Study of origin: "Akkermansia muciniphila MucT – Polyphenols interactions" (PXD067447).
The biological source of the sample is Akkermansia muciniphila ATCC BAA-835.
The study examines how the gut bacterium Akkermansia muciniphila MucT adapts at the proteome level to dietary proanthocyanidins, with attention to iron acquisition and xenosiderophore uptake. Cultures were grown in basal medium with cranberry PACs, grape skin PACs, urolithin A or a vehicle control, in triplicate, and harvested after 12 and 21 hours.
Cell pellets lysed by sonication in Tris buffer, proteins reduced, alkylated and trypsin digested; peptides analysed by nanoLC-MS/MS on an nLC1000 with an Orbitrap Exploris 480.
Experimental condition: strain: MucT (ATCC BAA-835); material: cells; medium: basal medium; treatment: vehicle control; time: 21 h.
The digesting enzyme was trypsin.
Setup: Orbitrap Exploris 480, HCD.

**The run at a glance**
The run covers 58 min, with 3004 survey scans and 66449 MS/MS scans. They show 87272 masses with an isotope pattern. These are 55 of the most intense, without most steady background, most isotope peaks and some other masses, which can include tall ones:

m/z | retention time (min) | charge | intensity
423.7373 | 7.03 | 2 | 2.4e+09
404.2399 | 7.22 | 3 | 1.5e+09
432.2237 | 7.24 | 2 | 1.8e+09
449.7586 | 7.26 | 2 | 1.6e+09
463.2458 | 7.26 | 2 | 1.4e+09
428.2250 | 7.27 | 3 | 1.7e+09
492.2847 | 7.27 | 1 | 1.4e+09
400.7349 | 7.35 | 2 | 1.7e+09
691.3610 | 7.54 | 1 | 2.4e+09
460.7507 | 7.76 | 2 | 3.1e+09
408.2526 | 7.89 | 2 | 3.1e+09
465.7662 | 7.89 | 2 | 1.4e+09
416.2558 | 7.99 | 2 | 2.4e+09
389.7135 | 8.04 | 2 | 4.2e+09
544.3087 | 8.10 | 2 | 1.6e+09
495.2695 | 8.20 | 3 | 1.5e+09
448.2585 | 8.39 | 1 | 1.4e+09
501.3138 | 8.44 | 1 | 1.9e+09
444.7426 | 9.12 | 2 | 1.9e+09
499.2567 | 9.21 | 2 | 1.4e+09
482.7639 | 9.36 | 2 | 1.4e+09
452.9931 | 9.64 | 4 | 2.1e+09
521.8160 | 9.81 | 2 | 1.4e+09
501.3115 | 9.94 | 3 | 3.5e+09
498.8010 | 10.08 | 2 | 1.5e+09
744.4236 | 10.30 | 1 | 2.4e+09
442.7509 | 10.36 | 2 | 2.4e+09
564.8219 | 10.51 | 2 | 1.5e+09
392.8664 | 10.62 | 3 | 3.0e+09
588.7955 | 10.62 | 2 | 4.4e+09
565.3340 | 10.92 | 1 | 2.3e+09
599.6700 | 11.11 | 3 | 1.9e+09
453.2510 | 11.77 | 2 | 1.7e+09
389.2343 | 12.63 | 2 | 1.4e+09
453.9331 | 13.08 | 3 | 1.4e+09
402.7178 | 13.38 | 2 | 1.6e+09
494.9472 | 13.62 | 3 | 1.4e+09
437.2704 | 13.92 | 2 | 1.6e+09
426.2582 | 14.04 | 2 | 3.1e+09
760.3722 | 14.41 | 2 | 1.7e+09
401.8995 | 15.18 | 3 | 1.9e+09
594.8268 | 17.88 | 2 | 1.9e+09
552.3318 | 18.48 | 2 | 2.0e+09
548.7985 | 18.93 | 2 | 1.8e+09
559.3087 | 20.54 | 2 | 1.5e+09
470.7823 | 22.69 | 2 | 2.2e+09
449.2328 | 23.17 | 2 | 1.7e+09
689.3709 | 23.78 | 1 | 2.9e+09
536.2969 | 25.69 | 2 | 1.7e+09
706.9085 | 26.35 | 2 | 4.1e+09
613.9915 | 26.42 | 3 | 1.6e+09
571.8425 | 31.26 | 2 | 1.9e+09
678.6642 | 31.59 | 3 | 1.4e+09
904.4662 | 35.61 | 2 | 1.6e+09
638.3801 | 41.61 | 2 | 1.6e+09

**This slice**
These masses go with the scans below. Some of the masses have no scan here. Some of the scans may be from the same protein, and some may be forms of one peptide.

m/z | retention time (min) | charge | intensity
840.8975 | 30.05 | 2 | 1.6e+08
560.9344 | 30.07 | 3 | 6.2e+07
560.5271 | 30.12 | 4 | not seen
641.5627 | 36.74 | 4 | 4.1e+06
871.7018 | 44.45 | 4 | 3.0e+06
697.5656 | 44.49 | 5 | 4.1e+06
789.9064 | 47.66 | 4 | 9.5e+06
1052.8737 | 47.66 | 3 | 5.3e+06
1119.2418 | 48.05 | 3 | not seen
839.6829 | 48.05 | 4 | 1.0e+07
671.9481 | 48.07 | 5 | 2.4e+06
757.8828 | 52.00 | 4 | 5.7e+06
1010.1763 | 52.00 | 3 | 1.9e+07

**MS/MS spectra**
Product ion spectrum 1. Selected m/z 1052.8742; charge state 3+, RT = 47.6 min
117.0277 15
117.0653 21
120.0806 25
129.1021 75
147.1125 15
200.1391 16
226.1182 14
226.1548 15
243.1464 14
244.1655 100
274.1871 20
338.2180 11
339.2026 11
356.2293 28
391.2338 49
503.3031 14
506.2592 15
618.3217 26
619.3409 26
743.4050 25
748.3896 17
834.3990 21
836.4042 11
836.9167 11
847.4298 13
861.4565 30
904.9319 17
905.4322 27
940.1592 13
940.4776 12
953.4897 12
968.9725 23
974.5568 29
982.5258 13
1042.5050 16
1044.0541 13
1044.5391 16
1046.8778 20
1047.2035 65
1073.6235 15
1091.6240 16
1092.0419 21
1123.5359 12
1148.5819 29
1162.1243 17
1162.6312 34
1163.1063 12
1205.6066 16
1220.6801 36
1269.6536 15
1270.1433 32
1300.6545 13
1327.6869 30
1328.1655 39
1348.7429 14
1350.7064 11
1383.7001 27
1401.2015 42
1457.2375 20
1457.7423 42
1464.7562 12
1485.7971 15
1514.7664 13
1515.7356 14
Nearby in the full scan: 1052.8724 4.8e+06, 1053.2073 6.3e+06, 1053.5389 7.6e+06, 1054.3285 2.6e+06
Fragment ions: 244.17 y2, 129.10 y1-H2O, 1047.20 prec-NH3^3, 391.23 y3, 1401.20 y24^2, 1457.74 y25^2, 1220.68 y10, 1162.63 y20^2 isotope, 1270.14 y22^2, 861.46 y7, 1327.69 y23^2, 974.56 y8, 1148.58 b20^2, 356.23 b3, 1383.70 b24^2, 905.43 b8, 618.32 b5, 619.34 y5, 120.08 immonium F, 743.41 y12^2, 968.97 b17^2, 1092.04 b19^2, 834.40 b7, 1457.24 b25^2, 1046.88 prec-H2O^3, 904.93 b16^2, 748.39 y6, 1162.12 y20^2, 200.14 internal AK, 1044.54 y18-NH3^2, 1042.51 b18^2, 226.15 y2-H2O, 1485.80 y12, 1269.65 b22^2, 506.26 y4, 1073.62 y9, 147.11 y1, 243.15 b2, 1348.74 y11, 503.30 b4, 226.12 b2-NH3, 1044.05 y18-H2O^2, 1514.77 y26^2, 1123.54 b10, 953.49 y16^2, 836.40 b15^2, 338.22 b3-H2O, 339.20 b3-NH3
Top candidate: KNIFDTDAFAKYAADHQFVLLELDFPK (99%)
Protein: Thioredoxin domain (Amuc_1841, B2UN47)

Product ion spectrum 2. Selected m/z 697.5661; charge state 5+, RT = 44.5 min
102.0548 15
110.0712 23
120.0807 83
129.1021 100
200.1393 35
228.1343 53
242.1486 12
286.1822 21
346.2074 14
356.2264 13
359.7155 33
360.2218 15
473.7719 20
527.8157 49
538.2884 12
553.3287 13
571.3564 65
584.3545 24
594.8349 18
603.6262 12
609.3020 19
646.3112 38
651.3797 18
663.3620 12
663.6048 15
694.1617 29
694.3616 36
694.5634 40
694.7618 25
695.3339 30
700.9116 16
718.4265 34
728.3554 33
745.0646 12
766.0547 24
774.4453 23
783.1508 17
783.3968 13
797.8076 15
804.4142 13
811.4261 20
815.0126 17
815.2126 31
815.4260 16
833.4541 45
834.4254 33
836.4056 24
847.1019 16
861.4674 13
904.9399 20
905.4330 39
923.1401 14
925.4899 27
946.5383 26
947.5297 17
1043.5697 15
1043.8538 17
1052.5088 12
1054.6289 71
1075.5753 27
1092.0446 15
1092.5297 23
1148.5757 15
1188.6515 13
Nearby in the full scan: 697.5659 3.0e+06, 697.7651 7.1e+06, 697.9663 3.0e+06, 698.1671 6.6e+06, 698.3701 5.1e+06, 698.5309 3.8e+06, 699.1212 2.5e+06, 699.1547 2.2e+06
Compared with scan 1, this peptide measures about 327.19 Da heavier. Shared peaks include scan 1's b3, b8, b15^2, b16^2, b19^2 and b20^2. Shifted by that mass: scan 1's y2 to 571.36 (y6 here), y3 to 718.43 (y7 here), y4 to 833.45 (y8 here), y5 to 946.54 (y9 here), y6 to 1075.58 (y10 here).
Fragment ions: 129.10 y1-H2O, 120.08 immonium F, 571.36 y6, 228.13 internal NI, 833.45 y8, 694.56 prec-NH3^5 2nd isotope, 905.43 b8, 646.31 b17^3, 694.36 prec-NH3^5 isotope, 200.14 internal AK, 718.43 y7, 728.36 b19^3, 359.72 y7^2, 695.33 b18^3, 694.16 prec-NH3^5, 1075.58 y10, 946.54 y9, 694.76 prec-NH3^5 3rd isotope, 836.41 b15^2, 766.05 b20^3, 110.07 immonium H, 774.45 y14^2, 286.18 y6^2, 811.43 y22^3, 904.94 b16^2, 473.77 y9^2, 594.83 y11^2, 651.38 y12^2, 700.91 y13^2, 1148.58 b20^2, 102.05 immonium E, 1092.04 b19^2, 346.21 y4, 1188.65 y11, 356.23 b3, 745.06 y20^3, 603.63 b16^3, 538.29 y10^2, 1052.51 b9
Top candidate: KNIFDTDAFAKYAADHQFVLLELDFPKAAGK (99%)
Protein: Thioredoxin domain (Amuc_1841, B2UN47)

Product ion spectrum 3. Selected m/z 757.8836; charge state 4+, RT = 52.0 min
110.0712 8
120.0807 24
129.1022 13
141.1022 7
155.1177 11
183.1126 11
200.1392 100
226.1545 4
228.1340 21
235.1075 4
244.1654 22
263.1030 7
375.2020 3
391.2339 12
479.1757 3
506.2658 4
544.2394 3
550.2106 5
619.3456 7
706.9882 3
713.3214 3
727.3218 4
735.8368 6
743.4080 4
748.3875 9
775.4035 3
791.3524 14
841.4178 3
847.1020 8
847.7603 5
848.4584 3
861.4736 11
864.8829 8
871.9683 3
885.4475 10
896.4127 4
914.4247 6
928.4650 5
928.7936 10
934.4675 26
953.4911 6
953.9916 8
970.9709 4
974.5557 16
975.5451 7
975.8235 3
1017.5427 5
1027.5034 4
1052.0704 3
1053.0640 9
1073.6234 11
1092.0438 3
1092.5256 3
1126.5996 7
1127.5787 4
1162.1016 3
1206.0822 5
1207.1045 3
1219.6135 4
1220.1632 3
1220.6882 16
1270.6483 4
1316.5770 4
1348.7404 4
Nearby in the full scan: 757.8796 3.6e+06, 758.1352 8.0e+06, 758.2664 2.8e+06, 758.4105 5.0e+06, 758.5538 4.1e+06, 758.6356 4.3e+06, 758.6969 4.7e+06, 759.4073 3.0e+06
Against scan 1, the neutral mass is about 128.10 Da lighter. Shared peaks include scan 1's y7, y8, y9, y10, y11, y12^2, y16^2 and y20^2. Shifted by that mass: that scan's b3 to 228.13 (b2 here), b4 to 375.20 (b3 here).
Fragment ions: 200.14 a2, 934.47 y24^3, 120.08 immonium F, 244.17 y2, 228.13 b2, 1220.69 y10, 974.56 y8, 129.10 y1-H2O, 391.23 y3, 861.47 y7, 1073.62 y9, 885.45 y23^3, 1053.06 y18^2, 748.39 y6, 110.07 immonium H, 953.99 y16^2 isotope, 847.10 y22^3, 263.10 internal FD, 1126.60 y19^2, 619.35 y5, 953.49 y16^2, 1017.54 y17^2, 1348.74 y11, 743.41 y12^2, 896.41 b16-NH3^2, 506.27 y4, 235.11 internal YA, 226.15 y2-H2O, 1219.61 y21^2, 479.18 internal FDTD, 375.20 b3, 1162.10 y20^2, 871.97 y15^2
Top candidate: NIFDTDAFAKYAADHQFVLLELDFPK (99%)
Protein: Thioredoxin domain (Amuc_1841, B2UN47)

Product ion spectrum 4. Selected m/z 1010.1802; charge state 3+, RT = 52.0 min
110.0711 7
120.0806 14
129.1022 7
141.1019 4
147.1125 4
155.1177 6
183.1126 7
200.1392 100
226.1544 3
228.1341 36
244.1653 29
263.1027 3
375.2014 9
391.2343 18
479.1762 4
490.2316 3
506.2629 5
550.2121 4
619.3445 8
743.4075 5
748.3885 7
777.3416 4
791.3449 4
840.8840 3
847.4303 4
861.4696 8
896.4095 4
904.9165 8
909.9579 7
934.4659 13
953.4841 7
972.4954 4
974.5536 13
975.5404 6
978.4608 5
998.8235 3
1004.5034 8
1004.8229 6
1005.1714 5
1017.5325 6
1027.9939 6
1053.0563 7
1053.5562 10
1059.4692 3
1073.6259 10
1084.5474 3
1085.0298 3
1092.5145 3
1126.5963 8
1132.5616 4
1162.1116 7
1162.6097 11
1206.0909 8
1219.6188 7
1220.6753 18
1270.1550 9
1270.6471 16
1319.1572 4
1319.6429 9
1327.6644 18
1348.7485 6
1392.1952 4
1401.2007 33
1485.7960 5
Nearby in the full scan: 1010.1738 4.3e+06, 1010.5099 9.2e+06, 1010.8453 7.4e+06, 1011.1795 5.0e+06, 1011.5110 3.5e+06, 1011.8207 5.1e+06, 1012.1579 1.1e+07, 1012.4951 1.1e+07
Same neutral mass as scan 3, at another charge and at about the same time. Recurring here: that scan's y12^2, y16^2, y17^2, y18^2, y19^2, y20^2, y21^2 and y24^3.
Fragment ions: 200.14 a2, 228.13 b2, 1401.20 y24^2, 244.17 y2, 1220.68 y10, 391.23 y3, 1327.66 y23^2, 1270.65 y22^2 isotope, 120.08 immonium F, 934.47 y24^3, 974.55 y8, 1162.61 y20^2 isotope, 1053.56 y18^2 isotope, 1073.63 y9, 1270.16 y22^2, 375.20 b3, 1319.64 b23^2, 1126.60 y19^2, 861.47 y7, 904.92 b16^2, 619.34 y5, 1004.50 prec-NH3^3, 129.10 y1-H2O, 1219.62 y21^2, 748.39 y6, 1053.06 y18^2, 953.48 y16^2, 1162.11 y20^2, 110.07 immonium H, 1348.75 y11, 1027.99 b18^2, 1017.53 y17^2, 743.41 y12^2, 506.26 y4, 1485.80 y12, 978.46 b17^2, 479.18 internal FDTD, 147.11 y1, 1319.16 y23-NH3^2, 1392.20 y24-H2O^2, 777.34 b7, 1132.56 b20-NH3^2, 896.41 b16-NH3^2, 226.15 y2-H2O, 263.10 internal FD, 490.23 b4, 840.88 b15^2
Top candidate: NIFDTDAFAKYAADHQFVLLELDFPK (99%)
Protein: Thioredoxin domain (Amuc_1841, B2UN47)

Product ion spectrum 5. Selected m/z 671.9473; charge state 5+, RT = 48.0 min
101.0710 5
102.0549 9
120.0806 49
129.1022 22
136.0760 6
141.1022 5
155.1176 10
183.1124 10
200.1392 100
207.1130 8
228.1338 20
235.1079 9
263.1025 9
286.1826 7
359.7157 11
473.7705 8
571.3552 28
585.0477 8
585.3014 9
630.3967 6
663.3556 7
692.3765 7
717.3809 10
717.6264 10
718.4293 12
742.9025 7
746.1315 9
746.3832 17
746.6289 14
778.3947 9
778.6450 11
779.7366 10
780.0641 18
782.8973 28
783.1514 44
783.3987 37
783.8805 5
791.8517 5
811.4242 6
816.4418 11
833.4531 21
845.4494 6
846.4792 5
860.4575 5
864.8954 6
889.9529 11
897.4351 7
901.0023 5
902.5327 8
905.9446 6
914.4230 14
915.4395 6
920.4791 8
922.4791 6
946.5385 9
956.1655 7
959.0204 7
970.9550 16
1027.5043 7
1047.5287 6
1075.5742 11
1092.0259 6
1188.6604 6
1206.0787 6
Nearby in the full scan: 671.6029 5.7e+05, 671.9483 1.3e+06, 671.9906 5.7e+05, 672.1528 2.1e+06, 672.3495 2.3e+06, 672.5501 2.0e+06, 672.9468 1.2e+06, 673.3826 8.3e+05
Relative to scan 2, the neutral mass is about 128.09 Da lighter. Recurring here: that scan's y6^2, y7, y7^2, y8, y9, y9^2, y10 and y11. Shifted by that mass: that scan's b3 to 228.13 (b2 here).
Fragment ions: 200.14 a2, 120.08 immonium F, 571.36 y6, 129.10 y1-H2O, 833.45 y8, 228.13 b2, 718.43 y7, 1075.57 y10, 359.72 y7^2, 102.05 immonium E, 946.54 y9, 473.77 y9^2, 956.17 y26^3, 286.18 y6^2, 922.48 y25^3, 136.08 immonium Y, 1188.66 y11, 101.07 immonium Q, 860.46 y23^3
Top candidate: NIFDTDAFAKYAADHQFVLLELDFPKAAGK (90%)
Protein: Thioredoxin domain (Amuc_1841, B2UN47)

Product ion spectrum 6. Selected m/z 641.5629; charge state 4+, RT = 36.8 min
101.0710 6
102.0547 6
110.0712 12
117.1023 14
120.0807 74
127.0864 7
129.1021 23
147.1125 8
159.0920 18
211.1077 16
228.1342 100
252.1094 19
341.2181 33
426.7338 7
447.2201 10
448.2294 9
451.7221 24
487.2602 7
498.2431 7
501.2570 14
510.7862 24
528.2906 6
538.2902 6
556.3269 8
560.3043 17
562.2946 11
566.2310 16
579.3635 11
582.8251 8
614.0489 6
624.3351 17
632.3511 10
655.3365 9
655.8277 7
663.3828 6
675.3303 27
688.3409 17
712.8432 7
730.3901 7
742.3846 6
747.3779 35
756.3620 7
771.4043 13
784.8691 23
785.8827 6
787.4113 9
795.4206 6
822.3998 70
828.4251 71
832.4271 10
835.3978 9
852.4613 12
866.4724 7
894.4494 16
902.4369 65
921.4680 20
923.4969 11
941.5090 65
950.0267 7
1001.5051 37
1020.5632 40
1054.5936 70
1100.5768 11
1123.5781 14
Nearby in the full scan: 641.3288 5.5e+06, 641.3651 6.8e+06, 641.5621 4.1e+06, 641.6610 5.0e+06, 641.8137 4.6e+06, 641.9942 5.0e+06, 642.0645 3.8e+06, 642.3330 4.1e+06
Fragment ions: nothing assigned
Top candidate: not identified

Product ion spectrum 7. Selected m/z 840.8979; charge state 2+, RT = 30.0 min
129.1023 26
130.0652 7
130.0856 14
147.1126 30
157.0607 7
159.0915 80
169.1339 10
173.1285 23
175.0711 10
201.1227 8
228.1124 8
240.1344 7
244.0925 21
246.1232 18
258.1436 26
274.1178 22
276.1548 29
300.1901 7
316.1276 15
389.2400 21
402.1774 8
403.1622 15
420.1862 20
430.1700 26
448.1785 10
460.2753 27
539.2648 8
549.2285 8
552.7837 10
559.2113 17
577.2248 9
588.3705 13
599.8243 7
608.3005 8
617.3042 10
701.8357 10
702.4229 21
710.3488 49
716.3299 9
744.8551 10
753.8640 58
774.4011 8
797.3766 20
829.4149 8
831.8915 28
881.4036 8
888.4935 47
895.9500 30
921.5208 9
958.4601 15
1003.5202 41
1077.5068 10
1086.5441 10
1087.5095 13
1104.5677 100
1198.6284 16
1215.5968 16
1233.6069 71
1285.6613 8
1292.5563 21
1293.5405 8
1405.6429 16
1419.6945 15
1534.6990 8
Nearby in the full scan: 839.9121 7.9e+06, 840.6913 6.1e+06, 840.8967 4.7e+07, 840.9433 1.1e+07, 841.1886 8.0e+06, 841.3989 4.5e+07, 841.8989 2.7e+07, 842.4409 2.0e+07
Fragment ions: 1104.57 y9, 159.09 immonium W, 1233.61 y10, 753.86 y12^2, 710.35 y11^2, 888.49 y7, 1003.52 y8, 147.11 y1, 276.15 y2, 831.89 prec-H2O^2, 460.28 y4, 129.10 y1-H2O, 258.14 y2-H2O, 430.17 b4-H2O, 274.12 internal SW, 244.09 b3-H2O, 389.24 y3, 702.42 y6, 1292.56 b11, 797.38 y13^2, 420.19 a4, 246.12 internal SW-CO, 559.21 b5-H2O, 1405.64 b12, 1215.60 y10-H2O, 316.13 internal WE, 1419.69 y11, 403.16 internal SWE, 130.09 y1-NH3, 588.37 y5, 448.18 b4, 1086.54 y9-H2O, 744.86 y12-H2O^2, 175.07 b2, 552.78 y9^2, 617.30 y10^2, 701.84 y11-NH3^2, 577.22 b5, 549.23 a5, 608.30 y10-H2O^2, 1534.70 b13, 157.06 b2-H2O
Top candidate: SSSWETDWNKALEK (99%)
Protein: Thioredoxin domain (Amuc_1841, B2UN47)

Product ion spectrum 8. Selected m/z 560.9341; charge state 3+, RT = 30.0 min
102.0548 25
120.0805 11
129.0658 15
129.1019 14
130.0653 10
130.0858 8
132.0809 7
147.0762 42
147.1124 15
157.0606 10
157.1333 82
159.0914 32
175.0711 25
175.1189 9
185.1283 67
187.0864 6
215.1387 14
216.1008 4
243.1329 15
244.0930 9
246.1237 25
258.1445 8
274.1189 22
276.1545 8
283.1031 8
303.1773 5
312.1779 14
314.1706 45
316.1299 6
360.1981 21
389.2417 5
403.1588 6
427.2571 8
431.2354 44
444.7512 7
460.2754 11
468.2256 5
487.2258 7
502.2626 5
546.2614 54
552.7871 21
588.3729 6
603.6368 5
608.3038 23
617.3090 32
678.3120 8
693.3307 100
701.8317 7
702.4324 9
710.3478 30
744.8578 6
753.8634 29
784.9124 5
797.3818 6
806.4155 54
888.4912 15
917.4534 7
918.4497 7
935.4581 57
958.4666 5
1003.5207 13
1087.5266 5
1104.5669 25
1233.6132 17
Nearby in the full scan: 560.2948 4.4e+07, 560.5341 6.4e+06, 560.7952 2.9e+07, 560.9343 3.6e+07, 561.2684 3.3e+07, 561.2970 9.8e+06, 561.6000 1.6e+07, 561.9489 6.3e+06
The same neutral mass as scan 7, in a different charge state and at about the same time. Shared peaks include that scan's y8, y9, y9^2, y10, y10^2, y11^2, y12^2 and y13^2.
Fragment ions: 314.17 internal ALE, 147.08 a2, 617.31 y10^2, 159.09 immonium W, 710.35 y11^2, 753.86 y12^2, 175.07 b2, 102.05 immonium E, 1104.57 y9, 608.30 y10-H2O^2, 552.79 y9^2, 1233.61 y10, 147.11 y1, 888.49 y7, 129.10 y1-H2O, 1003.52 y8, 460.28 y4, 157.06 b2-H2O, 244.09 b3-H2O, 276.15 y2, 130.09 y1-NH3, 258.14 y2-H2O, 444.75 y7^2, 701.83 y11-NH3^2, 797.38 y13^2, 403.16 internal SWE, 588.37 y5, 744.86 y12-H2O^2, 389.24 y3, 502.26 y8^2
Top candidate: SSSWETDWNKALEK (99%)
Protein: Thioredoxin domain (Amuc_1841, B2UN47)

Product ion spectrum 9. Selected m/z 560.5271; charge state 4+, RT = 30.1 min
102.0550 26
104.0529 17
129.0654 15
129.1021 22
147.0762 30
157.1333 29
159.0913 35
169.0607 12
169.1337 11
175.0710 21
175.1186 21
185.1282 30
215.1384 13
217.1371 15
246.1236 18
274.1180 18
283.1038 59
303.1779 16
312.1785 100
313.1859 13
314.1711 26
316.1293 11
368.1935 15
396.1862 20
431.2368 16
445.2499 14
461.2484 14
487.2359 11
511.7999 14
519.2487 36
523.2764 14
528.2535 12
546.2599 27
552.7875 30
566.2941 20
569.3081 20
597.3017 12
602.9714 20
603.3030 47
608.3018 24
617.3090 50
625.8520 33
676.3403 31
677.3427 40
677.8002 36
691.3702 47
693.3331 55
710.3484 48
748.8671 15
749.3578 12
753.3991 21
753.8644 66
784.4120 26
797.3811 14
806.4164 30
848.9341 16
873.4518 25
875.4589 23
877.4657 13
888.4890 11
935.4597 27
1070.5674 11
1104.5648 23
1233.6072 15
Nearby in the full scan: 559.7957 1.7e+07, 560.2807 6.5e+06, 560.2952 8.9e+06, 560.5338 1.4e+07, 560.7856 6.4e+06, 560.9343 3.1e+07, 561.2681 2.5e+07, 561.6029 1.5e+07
Compared with scan 7, this peptide measures about 558.30 Da heavier. Shared peaks include scan 7's y7, y9, y9^2, y10, y10^2, y11^2, y12^2 and y13^2.
Fragment ions: 753.86 y12^2, 617.31 y10^2, 710.35 y11^2, 159.09 immonium W, 552.79 y9^2, 185.13 b2, 157.13 a2, 102.06 immonium E, 314.17 internal ALE, 608.30 y10-H2O^2, 1104.56 y9, 129.10 y1-H2O, 1233.61 y10, 797.38 y13^2, 888.49 y7
Top candidate: ALICSASSSWETDWNKALEK (90%)
Protein: Thioredoxin domain (Amuc_1841, B2UN47)

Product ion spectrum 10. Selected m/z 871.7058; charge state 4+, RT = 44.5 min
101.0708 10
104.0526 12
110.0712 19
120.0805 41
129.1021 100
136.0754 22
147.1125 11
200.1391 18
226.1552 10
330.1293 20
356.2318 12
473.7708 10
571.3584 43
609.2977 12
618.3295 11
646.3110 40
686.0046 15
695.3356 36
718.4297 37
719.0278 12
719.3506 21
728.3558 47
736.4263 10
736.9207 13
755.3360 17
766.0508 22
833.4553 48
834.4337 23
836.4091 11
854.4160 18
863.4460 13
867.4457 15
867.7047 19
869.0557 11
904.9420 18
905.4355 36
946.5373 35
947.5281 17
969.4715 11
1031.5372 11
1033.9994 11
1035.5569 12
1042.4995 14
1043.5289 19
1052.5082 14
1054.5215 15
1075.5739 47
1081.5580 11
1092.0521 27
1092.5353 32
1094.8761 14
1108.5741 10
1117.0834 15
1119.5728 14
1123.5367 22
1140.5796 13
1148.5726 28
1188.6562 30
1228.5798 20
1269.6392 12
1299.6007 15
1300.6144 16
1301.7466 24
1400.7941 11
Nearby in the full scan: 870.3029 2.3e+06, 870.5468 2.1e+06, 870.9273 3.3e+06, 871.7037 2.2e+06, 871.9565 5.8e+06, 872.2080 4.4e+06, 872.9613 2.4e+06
Same neutral mass as scan 2, in a different charge state and at about the same time. Recurring here: scan 2's b20^3, y6, y7, y8, y9, y9^2, y10 and y11.
Fragment ions: 129.10 y1-H2O, 833.46 y8, 728.36 b19^3, 1075.57 y10, 571.36 y6, 120.08 immonium F, 646.31 b17^3, 718.43 y7, 695.34 b18^3, 905.44 b8, 946.54 y9, 1188.66 y11, 1148.57 b20^2, 1301.75 y12, 766.05 b20^3, 136.08 immonium Y, 1123.54 b10, 110.07 immonium H, 1043.53 y28^3, 904.94 b16^2, 200.14 internal AK, 1117.08 y20^2, 867.45 prec-NH3^4, 1042.50 b18^2, 1052.51 b9, 1269.64 b22^2, 356.23 b3, 1035.56 y19^2, 147.11 y1, 1400.79 y13, 836.41 b15^2, 618.33 b5, 1034.00 b18-NH3^2, 1108.57 y20-NH3^2, 473.77 y9^2, 226.16 internal PK, 101.07 immonium Q
Top candidate: KNIFDTDAFAKYAADHQFVLLELDFPKAAGK (99%)
Protein: Thioredoxin domain (Amuc_1841, B2UN47)

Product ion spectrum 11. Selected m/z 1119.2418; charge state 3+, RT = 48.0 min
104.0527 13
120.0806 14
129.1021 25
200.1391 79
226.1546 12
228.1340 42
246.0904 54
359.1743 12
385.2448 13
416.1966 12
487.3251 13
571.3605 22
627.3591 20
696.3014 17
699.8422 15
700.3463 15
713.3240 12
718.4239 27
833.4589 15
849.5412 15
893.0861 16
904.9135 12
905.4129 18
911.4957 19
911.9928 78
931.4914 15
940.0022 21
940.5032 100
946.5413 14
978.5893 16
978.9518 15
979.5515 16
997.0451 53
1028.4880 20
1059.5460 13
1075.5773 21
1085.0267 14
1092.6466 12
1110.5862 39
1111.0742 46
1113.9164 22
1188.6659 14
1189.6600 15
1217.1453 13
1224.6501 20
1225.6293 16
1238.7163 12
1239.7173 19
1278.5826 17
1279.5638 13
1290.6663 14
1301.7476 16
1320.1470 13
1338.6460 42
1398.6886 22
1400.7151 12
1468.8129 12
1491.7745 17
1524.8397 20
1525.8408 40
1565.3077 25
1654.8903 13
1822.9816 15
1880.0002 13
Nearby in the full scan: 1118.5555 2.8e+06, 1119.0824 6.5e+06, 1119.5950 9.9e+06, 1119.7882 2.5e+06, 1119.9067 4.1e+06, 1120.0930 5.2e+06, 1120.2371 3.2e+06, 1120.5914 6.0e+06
Same neutral mass as scan 5, in a different charge state and at about the same time. Shared peaks include that scan's b2, y6, y7, y8, y9, y10 and y11.
Fragment ions: 200.14 a2, 228.13 b2, 718.42 y7, 129.10 y1-H2O, 571.36 y6, 1075.58 y10, 905.41 b16^2 isotope, 1301.75 y12, 833.46 y8, 1189.66 y11 isotope, 1188.67 y11, 946.54 y9, 120.08 immonium F, 904.91 b16^2
Top candidate: NIFDTDAFAKYAADHQFVLLELDFPKAAGK (90%)
Protein: Thioredoxin domain (Amuc_1841, B2UN47)
Further peaks fit a co-eluting peptide: MNIGPAEGTQFIESFKNLIK (2+), giving 246.09 b2, 359.17 b3, 416.20 b4, 487.33 y4, 1238.72 y10, 1524.84 y13

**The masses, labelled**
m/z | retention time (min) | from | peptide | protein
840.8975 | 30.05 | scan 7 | SSSWETDWNKALEK | Thioredoxin domain (B2UN47)
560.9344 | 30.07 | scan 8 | SSSWETDWNKALEK | Thioredoxin domain (B2UN47)
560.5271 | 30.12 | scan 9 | ALICSASSSWETDWNKALEK | Thioredoxin domain (B2UN47)
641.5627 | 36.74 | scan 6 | no label | -
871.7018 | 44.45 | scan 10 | KNIFDTDAFAKYAADHQFVLLELDFPKAAGK | Thioredoxin domain (B2UN47)
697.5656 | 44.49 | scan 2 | KNIFDTDAFAKYAADHQFVLLELDFPKAAGK | Thioredoxin domain (B2UN47)
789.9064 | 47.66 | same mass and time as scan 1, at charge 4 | KNIFDTDAFAKYAADHQFVLLELDFPK | Thioredoxin domain (B2UN47)
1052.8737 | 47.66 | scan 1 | KNIFDTDAFAKYAADHQFVLLELDFPK | Thioredoxin domain (B2UN47)
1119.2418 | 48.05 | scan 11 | NIFDTDAFAKYAADHQFVLLELDFPKAAGK | Thioredoxin domain (B2UN47)
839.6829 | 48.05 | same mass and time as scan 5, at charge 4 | NIFDTDAFAKYAADHQFVLLELDFPKAAGK | Thioredoxin domain (B2UN47)
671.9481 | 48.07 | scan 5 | NIFDTDAFAKYAADHQFVLLELDFPKAAGK | Thioredoxin domain (B2UN47)
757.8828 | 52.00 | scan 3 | NIFDTDAFAKYAADHQFVLLELDFPK | Thioredoxin domain (B2UN47)
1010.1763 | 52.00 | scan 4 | NIFDTDAFAKYAADHQFVLLELDFPK | Thioredoxin domain (B2UN47)

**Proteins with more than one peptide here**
- Scans 1, 2, 3, 4, 5, 7, 8, 9, 10 and 11: 6 peptides of Thioredoxin domain (Amuc_1841, B2UN47). These scans cover residues 17-36 and 62-92 of its 314 residues.